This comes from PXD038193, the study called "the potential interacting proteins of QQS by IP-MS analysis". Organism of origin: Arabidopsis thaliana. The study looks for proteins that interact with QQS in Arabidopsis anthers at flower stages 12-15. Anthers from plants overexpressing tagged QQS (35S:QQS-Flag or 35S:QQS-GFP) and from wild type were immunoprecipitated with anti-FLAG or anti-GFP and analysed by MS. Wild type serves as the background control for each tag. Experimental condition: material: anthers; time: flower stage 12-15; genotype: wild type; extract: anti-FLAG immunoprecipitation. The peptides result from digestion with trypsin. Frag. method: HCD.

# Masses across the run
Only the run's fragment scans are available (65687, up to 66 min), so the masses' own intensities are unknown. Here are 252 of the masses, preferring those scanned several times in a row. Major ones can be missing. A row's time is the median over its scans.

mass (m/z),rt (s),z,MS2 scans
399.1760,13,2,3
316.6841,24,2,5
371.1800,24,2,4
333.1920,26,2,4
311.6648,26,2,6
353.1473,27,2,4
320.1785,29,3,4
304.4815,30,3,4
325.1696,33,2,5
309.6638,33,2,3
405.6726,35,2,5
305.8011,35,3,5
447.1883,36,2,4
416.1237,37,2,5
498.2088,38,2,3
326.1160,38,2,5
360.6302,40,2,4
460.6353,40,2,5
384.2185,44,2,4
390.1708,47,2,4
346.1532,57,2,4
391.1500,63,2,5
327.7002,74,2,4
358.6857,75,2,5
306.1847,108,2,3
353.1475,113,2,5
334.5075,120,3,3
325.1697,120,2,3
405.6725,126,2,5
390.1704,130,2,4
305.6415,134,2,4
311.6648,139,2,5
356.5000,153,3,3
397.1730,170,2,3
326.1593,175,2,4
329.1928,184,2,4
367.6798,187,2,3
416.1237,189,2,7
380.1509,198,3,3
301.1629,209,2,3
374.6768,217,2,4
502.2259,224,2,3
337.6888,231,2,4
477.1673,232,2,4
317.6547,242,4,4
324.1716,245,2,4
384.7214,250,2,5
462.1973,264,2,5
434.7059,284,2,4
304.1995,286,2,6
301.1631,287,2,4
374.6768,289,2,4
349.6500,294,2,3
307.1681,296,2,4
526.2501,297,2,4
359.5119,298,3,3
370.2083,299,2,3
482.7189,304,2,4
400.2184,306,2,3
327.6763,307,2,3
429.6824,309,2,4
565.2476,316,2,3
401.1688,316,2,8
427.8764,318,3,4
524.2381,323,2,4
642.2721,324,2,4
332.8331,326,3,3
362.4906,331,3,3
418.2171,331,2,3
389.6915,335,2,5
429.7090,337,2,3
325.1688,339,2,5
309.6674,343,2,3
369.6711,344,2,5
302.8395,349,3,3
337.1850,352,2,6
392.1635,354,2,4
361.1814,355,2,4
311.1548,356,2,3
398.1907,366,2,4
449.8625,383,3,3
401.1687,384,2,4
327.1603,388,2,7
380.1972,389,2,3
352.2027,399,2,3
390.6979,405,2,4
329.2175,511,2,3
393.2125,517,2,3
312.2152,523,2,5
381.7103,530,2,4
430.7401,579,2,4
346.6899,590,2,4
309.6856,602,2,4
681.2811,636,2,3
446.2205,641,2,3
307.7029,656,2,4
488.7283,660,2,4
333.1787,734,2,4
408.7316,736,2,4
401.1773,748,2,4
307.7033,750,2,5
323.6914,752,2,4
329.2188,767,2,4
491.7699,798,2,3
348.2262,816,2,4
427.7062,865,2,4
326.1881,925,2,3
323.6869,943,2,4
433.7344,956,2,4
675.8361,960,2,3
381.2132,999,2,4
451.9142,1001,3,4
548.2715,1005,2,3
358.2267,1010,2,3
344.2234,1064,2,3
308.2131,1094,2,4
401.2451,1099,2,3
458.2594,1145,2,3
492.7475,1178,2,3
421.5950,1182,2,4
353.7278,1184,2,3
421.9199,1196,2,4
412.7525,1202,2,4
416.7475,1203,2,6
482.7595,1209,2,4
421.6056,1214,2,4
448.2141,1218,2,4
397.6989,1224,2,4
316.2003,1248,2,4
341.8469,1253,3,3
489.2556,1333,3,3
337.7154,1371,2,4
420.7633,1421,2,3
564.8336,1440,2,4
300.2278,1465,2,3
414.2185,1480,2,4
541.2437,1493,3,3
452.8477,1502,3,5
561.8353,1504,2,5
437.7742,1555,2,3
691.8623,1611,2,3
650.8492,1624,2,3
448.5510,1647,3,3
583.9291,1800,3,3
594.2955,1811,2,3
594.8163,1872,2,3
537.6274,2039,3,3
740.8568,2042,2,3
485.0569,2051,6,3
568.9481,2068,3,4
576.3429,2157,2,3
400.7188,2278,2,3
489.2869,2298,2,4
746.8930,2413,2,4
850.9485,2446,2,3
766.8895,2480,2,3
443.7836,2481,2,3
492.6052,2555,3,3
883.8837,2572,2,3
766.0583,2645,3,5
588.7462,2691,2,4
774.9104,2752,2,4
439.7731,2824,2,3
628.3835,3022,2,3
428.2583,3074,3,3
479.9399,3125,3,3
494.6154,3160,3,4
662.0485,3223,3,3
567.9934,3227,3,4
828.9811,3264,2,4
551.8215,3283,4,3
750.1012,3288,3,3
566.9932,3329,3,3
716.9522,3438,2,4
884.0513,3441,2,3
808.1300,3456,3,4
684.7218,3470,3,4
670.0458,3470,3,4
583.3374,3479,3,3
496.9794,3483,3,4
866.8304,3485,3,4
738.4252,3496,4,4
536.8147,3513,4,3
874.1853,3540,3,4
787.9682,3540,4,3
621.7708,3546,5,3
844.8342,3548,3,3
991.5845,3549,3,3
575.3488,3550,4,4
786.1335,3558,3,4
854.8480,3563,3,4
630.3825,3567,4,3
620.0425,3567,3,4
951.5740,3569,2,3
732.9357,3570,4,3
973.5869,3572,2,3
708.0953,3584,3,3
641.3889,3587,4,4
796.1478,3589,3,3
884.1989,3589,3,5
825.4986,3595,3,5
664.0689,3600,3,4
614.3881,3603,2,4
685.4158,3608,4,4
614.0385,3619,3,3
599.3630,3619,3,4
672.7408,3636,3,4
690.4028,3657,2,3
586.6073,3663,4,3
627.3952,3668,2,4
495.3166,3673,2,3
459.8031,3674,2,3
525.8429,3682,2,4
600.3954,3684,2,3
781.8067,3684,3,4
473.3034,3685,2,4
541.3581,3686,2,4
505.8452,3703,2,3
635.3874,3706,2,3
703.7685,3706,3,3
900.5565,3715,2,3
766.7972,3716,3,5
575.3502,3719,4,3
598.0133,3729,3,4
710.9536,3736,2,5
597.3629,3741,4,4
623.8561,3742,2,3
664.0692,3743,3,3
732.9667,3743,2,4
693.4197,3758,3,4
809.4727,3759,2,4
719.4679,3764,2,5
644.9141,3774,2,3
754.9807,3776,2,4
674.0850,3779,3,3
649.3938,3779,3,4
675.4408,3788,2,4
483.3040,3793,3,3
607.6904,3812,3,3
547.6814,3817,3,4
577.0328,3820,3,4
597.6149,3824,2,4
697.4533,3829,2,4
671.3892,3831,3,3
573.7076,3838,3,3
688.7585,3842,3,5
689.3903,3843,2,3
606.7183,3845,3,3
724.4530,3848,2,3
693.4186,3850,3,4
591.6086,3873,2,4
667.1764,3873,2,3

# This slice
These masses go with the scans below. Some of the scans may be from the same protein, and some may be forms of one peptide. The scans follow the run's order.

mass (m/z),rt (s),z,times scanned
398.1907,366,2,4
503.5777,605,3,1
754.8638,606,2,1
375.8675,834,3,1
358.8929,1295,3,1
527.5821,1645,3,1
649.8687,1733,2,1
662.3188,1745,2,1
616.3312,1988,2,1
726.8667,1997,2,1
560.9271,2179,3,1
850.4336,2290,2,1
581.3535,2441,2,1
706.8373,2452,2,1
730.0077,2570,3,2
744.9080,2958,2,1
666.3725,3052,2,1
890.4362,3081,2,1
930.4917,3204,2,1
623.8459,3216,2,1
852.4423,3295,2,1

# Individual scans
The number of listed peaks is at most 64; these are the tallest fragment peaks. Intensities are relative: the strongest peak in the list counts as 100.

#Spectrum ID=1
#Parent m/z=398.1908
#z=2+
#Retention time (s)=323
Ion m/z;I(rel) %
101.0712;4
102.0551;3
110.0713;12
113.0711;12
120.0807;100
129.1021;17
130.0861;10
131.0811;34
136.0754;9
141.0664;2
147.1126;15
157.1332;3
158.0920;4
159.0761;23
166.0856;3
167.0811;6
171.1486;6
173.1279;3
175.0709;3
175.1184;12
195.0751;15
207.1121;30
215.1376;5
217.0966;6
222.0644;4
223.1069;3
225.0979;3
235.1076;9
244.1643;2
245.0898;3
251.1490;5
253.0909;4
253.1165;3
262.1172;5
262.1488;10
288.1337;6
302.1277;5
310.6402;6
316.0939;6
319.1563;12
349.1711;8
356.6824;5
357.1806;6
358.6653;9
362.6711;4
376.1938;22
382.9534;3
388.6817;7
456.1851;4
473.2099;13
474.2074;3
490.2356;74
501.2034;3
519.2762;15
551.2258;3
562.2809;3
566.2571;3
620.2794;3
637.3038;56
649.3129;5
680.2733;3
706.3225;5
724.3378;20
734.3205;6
Peptide: ASFNNSR
Estimated confidence: near certain
Alternative assignments: -
From: Photosystem II protein D1 (psbA, P83755)
Assigned peaks: 120.0807 imm F | 131.0811 a2 | 141.0664 b2-H2O | 158.0920 y1-NH3 | 159.0761 b2 | 175.1184 y1 | 207.1121 SF-CO internal | 217.0966 SF-H2O internal | 235.1076 SF internal | 262.1172 FN internal | 262.1488 y2 | 288.1337 b3-H2O | 310.6402 y5-NH3^2+ | 319.1563 y5^2+ | 362.6711 y6^2+ | 376.1938 y3 | 473.2099 y4-NH3 | 490.2356 y4 | 620.2794 y5-NH3 | 637.3038 y5 | 706.3225 y6-H2O | 724.3378 y6

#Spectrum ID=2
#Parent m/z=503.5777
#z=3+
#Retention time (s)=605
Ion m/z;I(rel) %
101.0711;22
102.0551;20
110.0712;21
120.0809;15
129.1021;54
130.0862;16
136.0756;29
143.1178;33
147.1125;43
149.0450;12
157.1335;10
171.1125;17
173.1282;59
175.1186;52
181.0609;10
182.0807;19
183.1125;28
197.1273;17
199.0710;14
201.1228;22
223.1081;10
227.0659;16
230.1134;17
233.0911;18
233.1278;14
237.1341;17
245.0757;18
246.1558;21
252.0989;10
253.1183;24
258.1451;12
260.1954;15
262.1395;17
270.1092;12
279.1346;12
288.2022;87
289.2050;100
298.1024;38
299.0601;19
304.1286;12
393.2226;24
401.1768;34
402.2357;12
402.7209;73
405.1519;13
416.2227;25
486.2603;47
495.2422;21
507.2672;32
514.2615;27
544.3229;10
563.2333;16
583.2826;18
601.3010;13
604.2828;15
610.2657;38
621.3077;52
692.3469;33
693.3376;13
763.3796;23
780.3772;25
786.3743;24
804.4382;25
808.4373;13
Peptide: RDEISQGIDSSSSK
Estimated confidence: near certain
Alternative assignments: -
From: Alkane hydroxylase MAH1-like (At4g39480, A0A654FXF2)
Assigned peaks: 101.0711 imm Q | 102.0551 imm E | 129.1021 y1-H2O | 130.0862 y1-NH3 | 147.1125 y1 | 401.1768 b3 | 495.2422 y5 | 514.2615 b4 | 583.2826 b5-H2O | 601.3010 b5 | 610.2657 y6 | 780.3772 y8 | 786.3743 b7
Probable second peptide in the scan: EDAANNFAR, charge 2, m/z 504.23; its peaks: 175.1186 y1 | 245.0757 b2 | 246.1558 y2 | 393.2226 y3 | 507.2672 y4 | 621.3077 y5 | 692.3469 y6 | 763.3796 y7

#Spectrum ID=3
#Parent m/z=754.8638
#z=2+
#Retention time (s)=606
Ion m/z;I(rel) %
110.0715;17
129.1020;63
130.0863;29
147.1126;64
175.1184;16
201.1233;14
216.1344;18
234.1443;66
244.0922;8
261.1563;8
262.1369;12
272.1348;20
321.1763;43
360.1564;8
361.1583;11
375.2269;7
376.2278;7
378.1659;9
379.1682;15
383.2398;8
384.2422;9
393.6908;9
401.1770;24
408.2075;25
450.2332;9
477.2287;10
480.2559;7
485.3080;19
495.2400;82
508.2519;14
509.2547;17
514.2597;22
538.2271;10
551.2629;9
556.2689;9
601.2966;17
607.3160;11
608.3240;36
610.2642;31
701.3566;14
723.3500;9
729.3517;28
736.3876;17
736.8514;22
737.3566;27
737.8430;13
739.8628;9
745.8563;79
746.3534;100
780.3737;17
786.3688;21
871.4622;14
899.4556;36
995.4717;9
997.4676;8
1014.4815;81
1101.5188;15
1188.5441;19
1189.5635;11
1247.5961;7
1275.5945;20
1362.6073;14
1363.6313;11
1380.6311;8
Same neutral mass as scan 2, in a different charge state and at about the same time. The peaks in common include scan 2's b3, b4, b5, b7, y1, y5, y6 and y8.
Peptide: RDEISQGIDSSSSK
Estimated confidence: near certain
Alternative assignments: -
From: Alkane hydroxylase MAH1-like (At4g39480, A0A654FXF2)
Assigned peaks: 129.1020 y1-H2O | 130.0863 y1-NH3 | 147.1126 y1 | 201.1233 IS internal | 216.1344 y2-H2O | 234.1443 y2 | 272.1348 b2 | 321.1763 y3 | 393.6908 b7^2+ | 401.1770 b3 | 408.2075 y4 | 450.2332 b8^2+ | 477.2287 y5-H2O | 495.2400 y5 | 514.2597 b4 | 551.2629 b10^2+ | 601.2966 b5 | 610.2642 y6 | 701.3566 a6 | 723.3500 y7 | 729.3517 b6 | 745.8563 precursor-H2O^2+ | 746.3534 precursor-NH3^2+ | 780.3737 y8 | 786.3688 b7 | 871.4622 a8 | 899.4556 b8 | 995.4717 y10 | 997.4676 b9-NH3 | 1014.4815 b9 | 1101.5188 b10 | 1188.5441 b11 | 1275.5945 b12 | 1362.6073 b13

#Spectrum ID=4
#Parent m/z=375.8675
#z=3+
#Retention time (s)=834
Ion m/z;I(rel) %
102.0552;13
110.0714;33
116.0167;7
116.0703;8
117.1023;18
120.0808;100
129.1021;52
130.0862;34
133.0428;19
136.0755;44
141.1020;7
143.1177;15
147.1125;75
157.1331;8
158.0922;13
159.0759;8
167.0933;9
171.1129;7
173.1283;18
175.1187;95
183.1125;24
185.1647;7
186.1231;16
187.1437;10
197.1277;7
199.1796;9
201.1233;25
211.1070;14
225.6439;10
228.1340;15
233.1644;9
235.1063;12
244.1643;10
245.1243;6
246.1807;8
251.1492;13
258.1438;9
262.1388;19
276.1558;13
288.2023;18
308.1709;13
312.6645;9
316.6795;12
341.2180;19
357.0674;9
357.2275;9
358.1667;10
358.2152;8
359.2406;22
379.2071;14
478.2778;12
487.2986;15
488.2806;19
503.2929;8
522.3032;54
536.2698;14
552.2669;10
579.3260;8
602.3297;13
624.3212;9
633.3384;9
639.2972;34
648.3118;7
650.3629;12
Peptide: LHGAVC(+57.02)EALR
Estimated confidence: near certain
Alternative assignments: -
From: Alkane hydroxylase MAH1-like (At4g39480, A0A654FXF2)
Assigned peaks: 102.0552 imm E | 110.0714 imm H | 133.0428 imm C(cam) | 158.0922 y1-NH3 | 175.1187 y1 | 228.1340 GAV internal | 251.1492 b2 | 288.2023 y2 | 308.1709 b3 | 359.2406 y3 | 379.2071 b4 | 478.2778 b5 | 488.2806 y4 | 648.3118 y5

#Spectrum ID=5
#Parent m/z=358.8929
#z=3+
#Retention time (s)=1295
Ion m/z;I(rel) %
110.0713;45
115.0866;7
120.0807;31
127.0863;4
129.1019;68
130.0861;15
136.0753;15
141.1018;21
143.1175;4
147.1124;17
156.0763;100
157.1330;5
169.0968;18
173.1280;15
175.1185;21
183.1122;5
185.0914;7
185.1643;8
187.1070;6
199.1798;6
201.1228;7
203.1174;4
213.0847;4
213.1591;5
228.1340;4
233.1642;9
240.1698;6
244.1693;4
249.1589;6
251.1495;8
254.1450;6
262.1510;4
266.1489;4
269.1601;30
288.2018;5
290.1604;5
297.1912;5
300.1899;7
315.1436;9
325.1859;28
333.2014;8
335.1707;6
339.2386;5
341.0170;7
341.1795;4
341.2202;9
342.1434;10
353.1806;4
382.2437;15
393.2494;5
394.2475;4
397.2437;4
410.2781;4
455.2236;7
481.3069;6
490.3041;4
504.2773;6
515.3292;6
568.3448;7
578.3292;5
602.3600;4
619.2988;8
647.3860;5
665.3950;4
Peptide: IKPAPSVILH
Estimated confidence: near certain
Alternative assignments: -
From: Alkane hydroxylase MAH1-like (At4g39480, A0A654FXF2)
Assigned peaks: 110.0713 imm H | 156.0763 y1 | 251.1495 y2-H2O | 266.1489 PAP internal | 269.1601 y2 | 297.1912 KPA internal | 300.1899 SVI internal | 333.2014 y6^2+ | 339.2386 b3 | 353.1806 PAPS internal | 382.2437 y3 | 393.2494 b4-NH3 | 397.2437 PSVI internal | 410.2781 b4 | 481.3069 y4 | 490.3041 b5-NH3 | 568.3448 y5 | 647.3860 y6-H2O | 665.3950 y6

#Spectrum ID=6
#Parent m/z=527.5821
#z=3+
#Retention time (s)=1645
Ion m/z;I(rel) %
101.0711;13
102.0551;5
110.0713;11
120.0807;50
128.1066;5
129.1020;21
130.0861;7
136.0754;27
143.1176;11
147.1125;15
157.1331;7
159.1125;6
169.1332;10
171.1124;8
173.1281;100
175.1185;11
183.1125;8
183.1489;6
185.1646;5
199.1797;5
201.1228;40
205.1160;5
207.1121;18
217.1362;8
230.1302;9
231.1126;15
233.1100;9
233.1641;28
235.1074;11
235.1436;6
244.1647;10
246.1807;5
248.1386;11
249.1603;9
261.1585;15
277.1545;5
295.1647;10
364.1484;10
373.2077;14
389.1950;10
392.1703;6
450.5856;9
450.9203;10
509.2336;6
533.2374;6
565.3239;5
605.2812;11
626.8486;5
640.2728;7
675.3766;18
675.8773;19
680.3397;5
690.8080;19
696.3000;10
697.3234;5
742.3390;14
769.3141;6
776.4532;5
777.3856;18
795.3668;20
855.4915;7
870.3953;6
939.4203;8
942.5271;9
Peptide: TVSFEFQHNVC(+57.02)GR
Estimated confidence: near certain
Alternative assignments: -
From: 4-hydroxy-tetrahydrodipicolinate reductase 1, chloroplastic (DAPB1, O80574) (or a close relative)
Assigned peaks: 101.0711 imm Q | 102.0551 imm E | 110.0713 imm H | 120.0807 imm F | 173.1281 a2 | 175.1185 y1 | 183.1125 b2-H2O | 201.1228 b2 | 364.1484 SFE internal | 392.1703 y3 | 509.2336 y8^2+ | 605.2812 y5 | 690.8080 y11^2+ | 742.3390 y6 | 870.3953 y7

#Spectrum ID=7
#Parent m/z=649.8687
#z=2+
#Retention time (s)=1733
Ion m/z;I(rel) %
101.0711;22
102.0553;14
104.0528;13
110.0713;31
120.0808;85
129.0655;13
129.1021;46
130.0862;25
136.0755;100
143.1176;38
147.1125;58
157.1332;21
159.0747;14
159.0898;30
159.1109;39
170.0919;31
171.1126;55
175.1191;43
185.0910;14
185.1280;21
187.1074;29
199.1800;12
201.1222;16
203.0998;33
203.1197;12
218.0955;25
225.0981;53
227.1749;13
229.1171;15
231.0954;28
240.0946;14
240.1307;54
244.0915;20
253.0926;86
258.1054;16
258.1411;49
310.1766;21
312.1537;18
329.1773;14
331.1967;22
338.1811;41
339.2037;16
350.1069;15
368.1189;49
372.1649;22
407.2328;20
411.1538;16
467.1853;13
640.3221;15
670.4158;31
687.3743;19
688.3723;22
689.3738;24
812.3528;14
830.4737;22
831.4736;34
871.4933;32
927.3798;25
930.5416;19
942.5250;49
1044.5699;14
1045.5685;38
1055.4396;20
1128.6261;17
Peptide: VASVASNPVDVIK
Estimated confidence: near certain
Alternative assignments: -
From: Mitochondrial uncoupling protein 5 (PUMP5, Q9SJY5) (or a close relative)
Assigned peaks: 129.1021 y1-H2O | 130.0862 y1-NH3 | 143.1176 a2 | 147.1125 y1 | 171.1126 b2 | 240.1307 b3-H2O | 312.1537 PVD internal | 339.2037 b4-H2O | 670.4158 y6 | 871.4933 y8 | 942.5250 y9 | 1128.6261 y11

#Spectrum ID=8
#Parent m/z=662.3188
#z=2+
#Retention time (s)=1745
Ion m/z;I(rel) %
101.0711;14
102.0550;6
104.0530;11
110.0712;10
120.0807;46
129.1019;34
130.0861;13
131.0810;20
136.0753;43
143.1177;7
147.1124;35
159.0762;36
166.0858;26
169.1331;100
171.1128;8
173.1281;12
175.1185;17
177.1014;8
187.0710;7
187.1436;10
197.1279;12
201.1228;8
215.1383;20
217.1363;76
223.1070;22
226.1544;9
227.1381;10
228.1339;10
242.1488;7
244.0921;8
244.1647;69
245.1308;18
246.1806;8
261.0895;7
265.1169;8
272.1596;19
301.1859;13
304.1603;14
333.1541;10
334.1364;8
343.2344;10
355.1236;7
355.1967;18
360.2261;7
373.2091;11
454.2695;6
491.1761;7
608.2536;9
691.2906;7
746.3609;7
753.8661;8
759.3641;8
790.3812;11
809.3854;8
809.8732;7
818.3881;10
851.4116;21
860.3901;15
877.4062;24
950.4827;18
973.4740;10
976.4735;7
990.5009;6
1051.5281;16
Peptide: DAFSLC(+57.02)VQQGAK
Estimated confidence: very likely
Alternative assignments: -
From: Sirohydrochlorin ferrochelatase, chloroplastic (SIRB, Q84JH7)
Assigned peaks: 101.0711 imm Q | 120.0807 imm F | 129.1019 y1-H2O | 130.0861 y1-NH3 | 147.1124 y1 | 159.0762 a2 | 187.0710 b2 | 201.1228 y2-NH3 | 334.1364 b3 | 790.3812 y7 | 973.4740 y9-NH3 | 990.5009 y9

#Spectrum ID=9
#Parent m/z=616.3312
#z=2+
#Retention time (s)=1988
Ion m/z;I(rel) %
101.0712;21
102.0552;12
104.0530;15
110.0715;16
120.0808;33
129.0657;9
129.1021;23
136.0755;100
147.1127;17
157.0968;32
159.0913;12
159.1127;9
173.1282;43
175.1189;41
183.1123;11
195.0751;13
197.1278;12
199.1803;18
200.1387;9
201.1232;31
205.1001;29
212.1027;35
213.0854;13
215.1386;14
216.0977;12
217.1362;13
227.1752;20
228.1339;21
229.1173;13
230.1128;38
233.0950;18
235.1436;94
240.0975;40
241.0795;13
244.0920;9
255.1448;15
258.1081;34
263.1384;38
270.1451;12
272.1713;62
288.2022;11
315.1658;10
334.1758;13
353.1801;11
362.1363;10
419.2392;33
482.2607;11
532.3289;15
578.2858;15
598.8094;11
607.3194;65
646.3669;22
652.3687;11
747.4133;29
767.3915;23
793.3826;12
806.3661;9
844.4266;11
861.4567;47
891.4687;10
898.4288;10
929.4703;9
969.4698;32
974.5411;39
Peptide: QEINTNLFPR
Estimated confidence: very likely
Alternative assignments: -
From: Alkane hydroxylase MAH1-like (At4g39480, A0A654FXF2)
Assigned peaks: 101.0712 a1 | 102.0552 imm E | 120.0808 imm F | 175.1189 y1 | 230.1128 a2 | 240.0975 b2-H2O | 241.0795 b2-NH3 | 255.1448 y2-NH3 | 258.1081 b2 | 272.1713 y2 | 353.1801 b3-H2O | 419.2392 y3 | 532.3289 y4 | 607.3194 precursor-H2O^2+ | 646.3669 y5 | 747.4133 y6 | 844.4266 y7-NH3 | 861.4567 y7 | 974.5411 y8

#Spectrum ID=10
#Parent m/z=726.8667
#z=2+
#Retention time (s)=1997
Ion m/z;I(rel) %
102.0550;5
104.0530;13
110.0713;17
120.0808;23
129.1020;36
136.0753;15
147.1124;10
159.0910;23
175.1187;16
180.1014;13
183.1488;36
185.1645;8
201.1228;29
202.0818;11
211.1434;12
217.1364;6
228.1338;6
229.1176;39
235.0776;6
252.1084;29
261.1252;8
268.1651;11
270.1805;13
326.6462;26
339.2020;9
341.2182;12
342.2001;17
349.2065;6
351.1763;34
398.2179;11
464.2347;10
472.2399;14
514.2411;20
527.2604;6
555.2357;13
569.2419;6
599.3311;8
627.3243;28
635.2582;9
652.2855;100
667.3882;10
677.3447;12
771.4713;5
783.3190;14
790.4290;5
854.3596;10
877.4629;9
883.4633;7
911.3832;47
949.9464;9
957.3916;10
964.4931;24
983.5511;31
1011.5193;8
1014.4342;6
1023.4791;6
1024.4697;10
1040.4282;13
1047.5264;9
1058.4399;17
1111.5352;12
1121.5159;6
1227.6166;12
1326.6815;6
Peptide: DLLM(+15.99)SSINVDTTK
Estimated confidence: near certain
Alternative assignments: -
From: Alkane hydroxylase MAH1-like (At4g39480, A0A654FXF2)
Assigned peaks: 104.0530 imm M | 129.1020 y1-H2O | 147.1124 y1 | 201.1228 a2 | 229.1176 b2 | 342.2001 b3 | 349.2065 y3 | 464.2347 y4 | 677.3447 y6 | 790.4290 y7 | 877.4629 y8 | 964.4931 y9 | 1047.5264 y10-CH4SO | 1111.5352 y10

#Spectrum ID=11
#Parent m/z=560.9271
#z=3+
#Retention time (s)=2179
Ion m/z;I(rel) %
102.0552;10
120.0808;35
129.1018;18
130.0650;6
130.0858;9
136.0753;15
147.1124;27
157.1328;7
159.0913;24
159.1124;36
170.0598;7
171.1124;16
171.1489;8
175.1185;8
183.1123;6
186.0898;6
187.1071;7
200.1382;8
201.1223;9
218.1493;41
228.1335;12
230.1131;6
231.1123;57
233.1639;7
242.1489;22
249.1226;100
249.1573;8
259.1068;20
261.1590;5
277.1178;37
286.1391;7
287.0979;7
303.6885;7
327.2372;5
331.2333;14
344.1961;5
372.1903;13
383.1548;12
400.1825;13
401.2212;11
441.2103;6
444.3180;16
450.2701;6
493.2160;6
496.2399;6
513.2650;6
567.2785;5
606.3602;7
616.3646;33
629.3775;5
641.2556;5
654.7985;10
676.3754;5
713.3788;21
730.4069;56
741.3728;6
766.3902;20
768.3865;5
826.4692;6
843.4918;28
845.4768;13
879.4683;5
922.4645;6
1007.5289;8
Peptide: SVWGEDAMEFKPER
Estimated confidence: toss-up
Alternative assignments: -
From: Alkane hydroxylase MAH1-like (At4g39480, A0A654FXF2), if the peptide is right
Assigned peaks: 102.0552 imm E | 120.0808 imm F | 159.0913 imm W | 159.1124 a2 | 175.1185 y1 | 187.1071 b2 | 654.7985 y11^2+ | 676.3754 y5

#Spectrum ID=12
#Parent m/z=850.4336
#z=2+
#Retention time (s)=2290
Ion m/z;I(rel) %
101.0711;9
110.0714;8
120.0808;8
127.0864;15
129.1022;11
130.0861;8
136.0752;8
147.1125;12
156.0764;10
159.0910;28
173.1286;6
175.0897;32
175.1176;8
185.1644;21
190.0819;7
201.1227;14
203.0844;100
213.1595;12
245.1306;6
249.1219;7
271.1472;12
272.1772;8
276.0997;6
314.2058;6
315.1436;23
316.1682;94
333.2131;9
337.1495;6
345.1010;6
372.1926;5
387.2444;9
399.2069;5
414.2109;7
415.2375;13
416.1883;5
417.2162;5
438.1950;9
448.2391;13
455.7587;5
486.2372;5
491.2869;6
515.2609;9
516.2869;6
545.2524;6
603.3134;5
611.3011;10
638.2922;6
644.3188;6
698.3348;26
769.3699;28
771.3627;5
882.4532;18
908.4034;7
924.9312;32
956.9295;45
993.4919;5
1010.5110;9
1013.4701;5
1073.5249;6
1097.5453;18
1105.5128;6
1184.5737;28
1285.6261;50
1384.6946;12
Peptide: AMLVTSSQLASYDSVK
Estimated confidence: near certain
Alternative assignments: -
From: Mitochondrial uncoupling protein 5 (PUMP5, Q9SJY5)
Assigned peaks: 101.0711 imm Q | 129.1022 y1-H2O | 130.0861 y1-NH3 | 136.0752 imm Y | 147.1125 y1 | 173.1286 VT-CO internal | 175.0897 a2 | 185.1644 LV-CO internal | 201.1227 VT internal | 203.0844 b2 | 213.1595 LV internal | 245.1306 ML internal | 314.2058 LVT internal | 316.1682 b3 | 333.2131 y3 | 387.2444 a4 | 415.2375 b4 | 448.2391 y4 | 516.2869 b5 | 603.3134 b6 | 611.3011 y5 | 698.3348 y6 | 769.3699 y7 | 882.4532 y8 | 993.4919 y9-NH3 | 1010.5110 y9 | 1097.5453 y10 | 1184.5737 y11 | 1285.6261 y12 | 1384.6946 y13

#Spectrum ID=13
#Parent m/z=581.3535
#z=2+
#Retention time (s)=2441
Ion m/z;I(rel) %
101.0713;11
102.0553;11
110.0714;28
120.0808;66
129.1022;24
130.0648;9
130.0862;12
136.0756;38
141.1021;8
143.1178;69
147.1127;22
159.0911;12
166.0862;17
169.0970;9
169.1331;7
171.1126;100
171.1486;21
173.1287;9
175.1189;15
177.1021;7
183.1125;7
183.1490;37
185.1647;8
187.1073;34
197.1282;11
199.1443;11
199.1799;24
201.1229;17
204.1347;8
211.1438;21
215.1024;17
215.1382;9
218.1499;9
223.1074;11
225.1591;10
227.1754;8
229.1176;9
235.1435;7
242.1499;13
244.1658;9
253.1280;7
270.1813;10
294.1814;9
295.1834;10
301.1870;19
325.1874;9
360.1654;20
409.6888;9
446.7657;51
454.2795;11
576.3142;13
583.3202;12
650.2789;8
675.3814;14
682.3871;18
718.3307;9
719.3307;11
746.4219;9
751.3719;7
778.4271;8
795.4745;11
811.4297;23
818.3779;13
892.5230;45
Peptide: GLVPLLDHVAK
Estimated confidence: near certain
Alternative assignments: -
From: Alkane hydroxylase MAH1-like (At4g39480, A0A654FXF2)
Assigned peaks: 110.0714 imm H | 129.1022 y1-H2O | 130.0862 y1-NH3 | 143.1178 a2 | 147.1127 y1 | 171.1126 b2 | 201.1229 y2-NH3 | 218.1499 y2 | 270.1813 b3 | 446.7657 y8^2+ | 454.2795 y4 | 576.3142 PLLDH internal | 675.3814 PLLDHV internal | 682.3871 y6 | 795.4745 y7 | 892.5230 y8

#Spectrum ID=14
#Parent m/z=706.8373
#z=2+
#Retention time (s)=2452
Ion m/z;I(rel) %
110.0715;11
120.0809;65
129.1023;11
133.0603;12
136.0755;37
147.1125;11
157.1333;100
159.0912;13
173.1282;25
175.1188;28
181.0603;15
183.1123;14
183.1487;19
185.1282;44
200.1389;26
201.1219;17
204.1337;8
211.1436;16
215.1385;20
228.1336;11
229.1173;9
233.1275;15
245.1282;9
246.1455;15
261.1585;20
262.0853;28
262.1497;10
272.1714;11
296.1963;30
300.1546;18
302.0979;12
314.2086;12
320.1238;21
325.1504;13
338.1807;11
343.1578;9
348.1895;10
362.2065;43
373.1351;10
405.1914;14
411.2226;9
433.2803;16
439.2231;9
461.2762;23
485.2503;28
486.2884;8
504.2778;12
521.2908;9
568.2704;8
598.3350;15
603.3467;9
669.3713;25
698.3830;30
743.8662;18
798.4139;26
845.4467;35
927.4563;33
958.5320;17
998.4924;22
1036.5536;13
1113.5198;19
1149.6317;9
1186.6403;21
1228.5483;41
Peptide: ALDDAEEAIFYR
Estimated confidence: near certain
Alternative assignments: -
From: Alkane hydroxylase MAH1-like (At4g39480, A0A654FXF2)
Assigned peaks: 120.0809 imm F | 136.0755 imm Y | 157.1333 a2 | 175.1188 y1 | 185.1282 b2 | 201.1219 LD-CO internal | 229.1173 LD internal | 261.1585 IF internal | 300.1546 b3 | 302.0979 DDA internal | 338.1807 y2 | 485.2503 y3 | 598.3350 y4 | 669.3713 y5 | 798.4139 y6 | 927.4563 y7 | 998.4924 y8 | 1113.5198 y9 | 1228.5483 y10
Probable second peptide in the scan: QVDLLNQVEISR, charge 2, m/z 707.39; its peaks: 228.1336 b2 | 262.1497 y2 | 504.2778 y4 | 603.3467 y5 | 845.4467 y7 | 958.5320 y8 | 1186.6403 y10

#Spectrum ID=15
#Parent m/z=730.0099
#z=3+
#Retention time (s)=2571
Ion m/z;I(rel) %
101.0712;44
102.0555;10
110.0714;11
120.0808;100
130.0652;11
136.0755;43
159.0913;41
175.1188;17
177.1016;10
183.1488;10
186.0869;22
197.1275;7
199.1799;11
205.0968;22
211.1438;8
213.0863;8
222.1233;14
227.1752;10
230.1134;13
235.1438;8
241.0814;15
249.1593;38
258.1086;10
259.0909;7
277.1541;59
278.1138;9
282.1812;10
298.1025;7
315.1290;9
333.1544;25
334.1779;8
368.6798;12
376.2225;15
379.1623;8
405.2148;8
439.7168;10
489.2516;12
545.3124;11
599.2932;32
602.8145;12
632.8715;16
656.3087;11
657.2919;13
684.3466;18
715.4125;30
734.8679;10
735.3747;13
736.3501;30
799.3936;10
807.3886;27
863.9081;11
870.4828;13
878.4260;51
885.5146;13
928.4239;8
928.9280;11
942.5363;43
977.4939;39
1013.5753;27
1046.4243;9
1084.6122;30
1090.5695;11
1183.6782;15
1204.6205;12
Peptide: FGQEEETYNIVAAHGYFGR
Estimated confidence: near certain
Alternative assignments: -
From: Photosystem II protein D1 (psbA, P83755)
Assigned peaks: 101.0712 imm Q | 102.0555 imm E | 110.0714 imm H | 120.0808 imm F | 136.0755 imm Y | 175.1188 y1 | 177.1016 a2 | 186.0869 GQ internal | 205.0968 b2 | 230.1134 QE-CO internal | 241.0814 EE-H2O internal | 258.1086 QE internal | 259.0909 EE internal | 278.1138 YN internal | 315.1290 GQE internal | 333.1544 b3 | 368.6798 y6^2+ | 379.1623 TYN internal | 439.7168 y8^2+ | 489.2516 y9^2+ | 599.2932 y5 | 602.8145 y11^2+ | 684.3466 y12^2+ | 734.8679 y13^2+ | 735.3747 y13^2+ 13C | 736.3501 y6 | 799.3936 y14^2+ | 807.3886 y7 | 863.9081 y15^2+ | 878.4260 y8 | 977.4939 y9 | 1090.5695 y10 | 1204.6205 y11
Probable second peptide in the scan: IYVAAGGLGIEQIR, charge 2, m/z 730.42; its peaks: 277.1541 b2 | 376.2225 b3 | 715.4125 y6 | 885.5146 y8 | 942.5363 y9 | 1013.5753 y10 | 1084.6122 y11 | 1183.6782 y12

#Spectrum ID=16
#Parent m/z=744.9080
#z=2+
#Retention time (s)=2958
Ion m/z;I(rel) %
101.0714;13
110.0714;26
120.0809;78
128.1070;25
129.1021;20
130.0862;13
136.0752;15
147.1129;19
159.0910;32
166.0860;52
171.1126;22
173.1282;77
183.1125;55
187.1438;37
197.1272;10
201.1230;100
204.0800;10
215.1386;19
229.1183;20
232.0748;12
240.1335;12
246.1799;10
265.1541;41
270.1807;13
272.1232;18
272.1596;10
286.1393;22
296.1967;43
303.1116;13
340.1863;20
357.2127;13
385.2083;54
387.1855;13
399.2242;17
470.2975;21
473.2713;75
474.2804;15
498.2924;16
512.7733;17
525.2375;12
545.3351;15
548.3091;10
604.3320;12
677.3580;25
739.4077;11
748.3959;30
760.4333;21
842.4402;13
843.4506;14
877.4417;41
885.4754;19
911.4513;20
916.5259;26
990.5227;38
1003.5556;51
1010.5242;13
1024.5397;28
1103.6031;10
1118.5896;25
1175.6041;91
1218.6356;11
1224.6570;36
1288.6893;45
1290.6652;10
Peptide: VTLGDSGVRPLEVF
Estimated confidence: near certain
Alternative assignments: -
From: Small COPII coat GTPase SAR1B (SAR1B, Q01474)
Assigned peaks: 120.0809 imm F | 166.0860 y1 | 171.1126 LG internal | 173.1282 a2 | 183.1125 b2-H2O | 187.1438 TL-CO internal | 197.1272 TL-H2O internal | 201.1230 b2 | 215.1386 TL internal | 229.1183 EV internal | 265.1541 y2 | 272.1596 TLG internal | 286.1393 LGD internal | 296.1967 b3-H2O | 340.1863 PLE internal | 387.1855 TLGD internal | 548.3091 b11^2+ | 604.3320 y5 | 760.4333 y6 | 885.4754 b9 | 916.5259 y8 | 1003.5556 y9 | 1118.5896 y10 | 1175.6041 y11 | 1224.6570 b12 | 1288.6893 y12

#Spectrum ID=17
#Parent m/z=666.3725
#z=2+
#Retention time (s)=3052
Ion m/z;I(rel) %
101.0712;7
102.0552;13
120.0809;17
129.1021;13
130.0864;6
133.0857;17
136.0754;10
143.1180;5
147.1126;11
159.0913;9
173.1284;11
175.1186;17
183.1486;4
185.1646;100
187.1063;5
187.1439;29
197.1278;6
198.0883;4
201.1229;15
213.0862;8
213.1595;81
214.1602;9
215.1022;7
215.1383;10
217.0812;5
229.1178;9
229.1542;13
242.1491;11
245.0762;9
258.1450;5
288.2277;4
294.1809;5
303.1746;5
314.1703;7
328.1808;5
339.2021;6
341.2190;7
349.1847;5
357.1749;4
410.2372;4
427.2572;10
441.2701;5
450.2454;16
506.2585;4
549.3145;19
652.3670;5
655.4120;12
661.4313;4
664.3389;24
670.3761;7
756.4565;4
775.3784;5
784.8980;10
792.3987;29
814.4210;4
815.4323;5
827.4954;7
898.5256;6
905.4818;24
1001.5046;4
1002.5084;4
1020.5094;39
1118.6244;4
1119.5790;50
Peptide: LVVDLQDVFQR
Estimated confidence: near certain
Alternative assignments: -
From: Alkane hydroxylase MAH1-like (At4g39480, A0A654FXF2)
Assigned peaks: 101.0712 imm Q | 120.0809 imm F | 175.1186 y1 | 185.1646 a2 | 187.1063 VD-CO internal | 201.1229 DL-CO internal | 213.1595 b2 | 214.1602 b2 13C | 215.1022 VD internal | 229.1178 DL internal | 242.1491 LQ internal | 303.1746 y2 | 314.1703 VVD internal | 357.1749 DLQ internal | 427.2572 b4 | 450.2454 y3 | 549.3145 y4 | 664.3389 y5 | 775.3784 y6-NH3 | 792.3987 y6 | 905.4818 y7 | 1020.5094 y8 | 1119.5790 y9

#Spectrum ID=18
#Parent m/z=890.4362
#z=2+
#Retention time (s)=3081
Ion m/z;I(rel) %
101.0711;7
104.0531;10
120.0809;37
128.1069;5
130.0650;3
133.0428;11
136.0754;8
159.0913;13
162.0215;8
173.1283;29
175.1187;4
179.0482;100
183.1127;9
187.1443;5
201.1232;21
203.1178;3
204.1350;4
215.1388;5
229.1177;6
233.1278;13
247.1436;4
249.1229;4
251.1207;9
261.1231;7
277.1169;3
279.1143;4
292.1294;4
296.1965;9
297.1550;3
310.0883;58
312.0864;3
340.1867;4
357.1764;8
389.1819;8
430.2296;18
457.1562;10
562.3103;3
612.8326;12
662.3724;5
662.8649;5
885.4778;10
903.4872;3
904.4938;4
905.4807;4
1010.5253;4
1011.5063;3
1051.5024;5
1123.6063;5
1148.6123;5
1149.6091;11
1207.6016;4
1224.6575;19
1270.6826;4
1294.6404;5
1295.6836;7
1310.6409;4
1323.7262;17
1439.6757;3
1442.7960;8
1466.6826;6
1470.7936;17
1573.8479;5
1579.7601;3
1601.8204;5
Relative to scan 16, the neutral mass is about 291.06 Da heavier. Recurring here: that scan's b2, b9 and b12. Shifted by that mass: that scan's y6 to 1051.5024 (y8 here), y8 to 1207.6016 (y10 here), y11 to 1466.6826 (y13 here), y12 to 1579.7601 (y14 here).
Peptide: VTLGDSGVRPLEVFMC(+57.02)
Estimated confidence: very likely
Alternative assignments: -
From: Small COPII coat GTPase SAR1B (SAR1B, Q01474)
Assigned peaks: 104.0531 imm M | 120.0809 imm F | 133.0428 imm C(cam) | 173.1283 a2 | 179.0482 y1 | 183.1127 b2-H2O | 187.1443 TL-CO internal | 201.1232 b2 | 215.1388 TL internal | 229.1177 EV internal | 247.1436 VF internal | 251.1207 FM-CO internal | 279.1143 FM internal | 296.1965 b3-H2O | 310.0883 y2 | 340.1867 PLE internal | 457.1562 y3 | 612.8326 b12^2+ | 662.3724 b13^2+ | 885.4778 b9 | 1051.5024 y8 | 1207.6016 y10 | 1224.6575 b12 | 1323.7262 b13 | 1442.7960 a14 | 1466.6826 y13 | 1470.7936 b14 | 1573.8479 a15 | 1579.7601 y14 | 1601.8204 b15

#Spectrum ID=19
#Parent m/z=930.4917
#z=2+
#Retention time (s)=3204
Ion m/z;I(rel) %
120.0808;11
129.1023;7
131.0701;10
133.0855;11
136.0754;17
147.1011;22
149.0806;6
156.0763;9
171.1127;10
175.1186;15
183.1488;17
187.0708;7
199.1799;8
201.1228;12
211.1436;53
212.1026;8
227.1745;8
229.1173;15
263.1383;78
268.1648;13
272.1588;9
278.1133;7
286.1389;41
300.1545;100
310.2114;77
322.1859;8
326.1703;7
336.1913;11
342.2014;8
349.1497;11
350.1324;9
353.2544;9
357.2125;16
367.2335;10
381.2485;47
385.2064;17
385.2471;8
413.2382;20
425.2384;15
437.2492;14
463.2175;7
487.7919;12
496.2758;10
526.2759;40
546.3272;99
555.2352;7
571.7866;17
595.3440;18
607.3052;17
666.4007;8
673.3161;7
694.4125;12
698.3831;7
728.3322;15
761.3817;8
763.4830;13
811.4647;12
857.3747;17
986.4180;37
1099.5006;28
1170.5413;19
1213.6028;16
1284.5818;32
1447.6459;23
Peptide: RELDALLSDEALATVPF
Estimated confidence: toss-up
Alternative assignments: -
From: Small COPII coat GTPase SAR1B (SAR1B, Q01474), if the peptide is right
Assigned peaks: 120.0808 imm F | 263.1383 y2 | 571.7866 b10^2+ | 607.3052 b11^2+ | 698.3831 b6 | 811.4647 b7 | 1213.6028 b11

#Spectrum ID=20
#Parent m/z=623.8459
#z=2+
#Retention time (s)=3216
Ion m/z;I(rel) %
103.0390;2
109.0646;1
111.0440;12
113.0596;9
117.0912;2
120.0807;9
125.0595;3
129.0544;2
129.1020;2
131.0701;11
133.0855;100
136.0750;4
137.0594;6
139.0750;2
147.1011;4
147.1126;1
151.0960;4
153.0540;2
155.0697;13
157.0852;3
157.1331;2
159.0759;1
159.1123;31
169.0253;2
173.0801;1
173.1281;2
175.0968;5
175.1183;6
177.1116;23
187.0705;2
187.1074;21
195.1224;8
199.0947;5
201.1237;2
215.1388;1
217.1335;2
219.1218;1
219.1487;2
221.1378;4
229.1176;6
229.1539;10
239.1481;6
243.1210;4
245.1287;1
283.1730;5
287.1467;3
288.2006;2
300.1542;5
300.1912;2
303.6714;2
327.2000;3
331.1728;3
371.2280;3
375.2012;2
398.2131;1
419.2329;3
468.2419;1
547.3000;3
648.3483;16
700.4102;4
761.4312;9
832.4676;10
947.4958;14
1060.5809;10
Peptide: SVLDAITQMIR
Estimated confidence: near certain
Alternative assignments: -
From: Mitochondrial uncoupling protein 5 (PUMP5, Q9SJY5)
Assigned peaks: 159.1123 a2 | 175.1183 y1 | 187.1074 b2 | 288.2006 y2 | 300.1542 LDA internal | 300.1912 b3 | 468.2419 b5-H2O | 547.3000 y4 | 648.3483 y5 | 761.4312 y6 | 832.4676 y7 | 947.4958 y8 | 1060.5809 y9

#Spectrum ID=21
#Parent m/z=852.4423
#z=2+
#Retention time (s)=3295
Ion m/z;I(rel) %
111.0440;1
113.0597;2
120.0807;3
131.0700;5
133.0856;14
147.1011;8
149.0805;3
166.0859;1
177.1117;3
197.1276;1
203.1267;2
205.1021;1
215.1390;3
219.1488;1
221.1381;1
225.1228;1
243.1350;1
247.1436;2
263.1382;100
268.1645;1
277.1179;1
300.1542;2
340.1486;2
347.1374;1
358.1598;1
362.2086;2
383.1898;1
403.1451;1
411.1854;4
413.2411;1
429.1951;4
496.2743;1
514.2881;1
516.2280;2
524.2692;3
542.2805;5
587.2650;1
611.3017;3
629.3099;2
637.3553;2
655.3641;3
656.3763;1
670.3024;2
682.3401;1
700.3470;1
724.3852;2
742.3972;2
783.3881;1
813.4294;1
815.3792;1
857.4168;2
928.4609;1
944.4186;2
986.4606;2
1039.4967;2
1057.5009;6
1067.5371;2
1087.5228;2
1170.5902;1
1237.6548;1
Peptide: ELDALLSDEALATVPF
Estimated confidence: near certain
Alternative assignments: -
From: Small COPII coat GTPase SAR1B (SAR1B, Q01474)
Assigned peaks: 120.0807 imm F | 166.0859 y1 | 197.1276 VP internal | 215.1390 a2 | 225.1228 b2-H2O | 243.1350 b2 | 263.1382 y2 | 300.1542 LDA internal | 340.1486 b3-H2O | 358.1598 b3 | 362.2086 y3 | 403.1451 SDEA internal | 411.1854 b4-H2O | 413.2411 LDAL internal | 429.1951 b4 | 514.2881 a5 | 524.2692 b5-H2O | 542.2805 b5 | 637.3553 b6-H2O | 655.3641 b6 | 724.3852 b7-H2O | 742.3972 b7 | 857.4168 b8 | 986.4606 b9 | 1039.4967 b10-H2O | 1057.5009 b10 | 1170.5902 b11

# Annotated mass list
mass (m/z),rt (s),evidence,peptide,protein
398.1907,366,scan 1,ASFNNSR,psbA
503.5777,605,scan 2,RDEISQGIDSSSSK,Alkane hydroxylase MAH1-like (A0A654FXF2)
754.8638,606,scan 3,RDEISQGIDSSSSK,Alkane hydroxylase MAH1-like (A0A654FXF2)
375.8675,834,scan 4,LHGAVC(+57.02)EALR,Alkane hydroxylase MAH1-like (A0A654FXF2)
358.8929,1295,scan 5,IKPAPSVILH,Alkane hydroxylase MAH1-like (A0A654FXF2)
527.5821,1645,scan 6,TVSFEFQHNVC(+57.02)GR,DAPB1 (or a close relative)
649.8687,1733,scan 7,VASVASNPVDVIK,PUMP5 (or a close relative)
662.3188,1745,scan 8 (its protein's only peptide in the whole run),DAFSLC(+57.02)VQQGAK,SIRB (rests on one peptide)
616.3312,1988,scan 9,QEINTNLFPR,Alkane hydroxylase MAH1-like (A0A654FXF2)
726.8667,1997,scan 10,DLLM(+15.99)SSINVDTTK,Alkane hydroxylase MAH1-like (A0A654FXF2)
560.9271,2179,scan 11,SVWGEDAMEFKPER (uncertain),"Alkane hydroxylase MAH1-like (A0A654FXF2), if the peptide is right"
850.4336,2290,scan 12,AMLVTSSQLASYDSVK,PUMP5
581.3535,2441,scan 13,GLVPLLDHVAK,Alkane hydroxylase MAH1-like (A0A654FXF2)
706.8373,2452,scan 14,ALDDAEEAIFYR,Alkane hydroxylase MAH1-like (A0A654FXF2)
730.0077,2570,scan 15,FGQEEETYNIVAAHGYFGR,psbA
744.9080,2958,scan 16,VTLGDSGVRPLEVF,SAR1B
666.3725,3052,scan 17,LVVDLQDVFQR,Alkane hydroxylase MAH1-like (A0A654FXF2)
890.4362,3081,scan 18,VTLGDSGVRPLEVFMC(+57.02),SAR1B
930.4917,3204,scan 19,RELDALLSDEALATVPF (uncertain),"SAR1B, if the peptide is right"
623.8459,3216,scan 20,SVLDAITQMIR,PUMP5
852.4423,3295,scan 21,ELDALLSDEALATVPF,SAR1B

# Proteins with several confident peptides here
- Scans 1 and 15: 2 peptides of Photosystem II protein D1 (psbA, P83755). These scans cover residues 239-257 and 263-269 of its 353 residues.
- Scans 2, 3, 4, 5, 9, 10, 13, 14 and 17: 8 peptides of Alkane hydroxylase MAH1-like (At4g39480, A0A654FXF2). These scans cover residues 155-165, 168-178, 208-219, 260-286, 336-345, 371-380 and 492-501 of its 516 residues. Scan 11 may belong here too.
- Scans 7, 12 and 20: 3 peptides of Mitochondrial uncoupling protein 5 (PUMP5, Q9SJY5). These scans cover residues 163-173, 191-206 and 232-244 of its 313 residues. 1 of the peptides could also come from a close relative.
- Scans 16, 18 and 21: 3 peptides of Small COPII coat GTPase SAR1B (SAR1B, Q01474). These scans cover residues 109-124 and 158-173 of its 193 residues. Scan 19 may belong here too.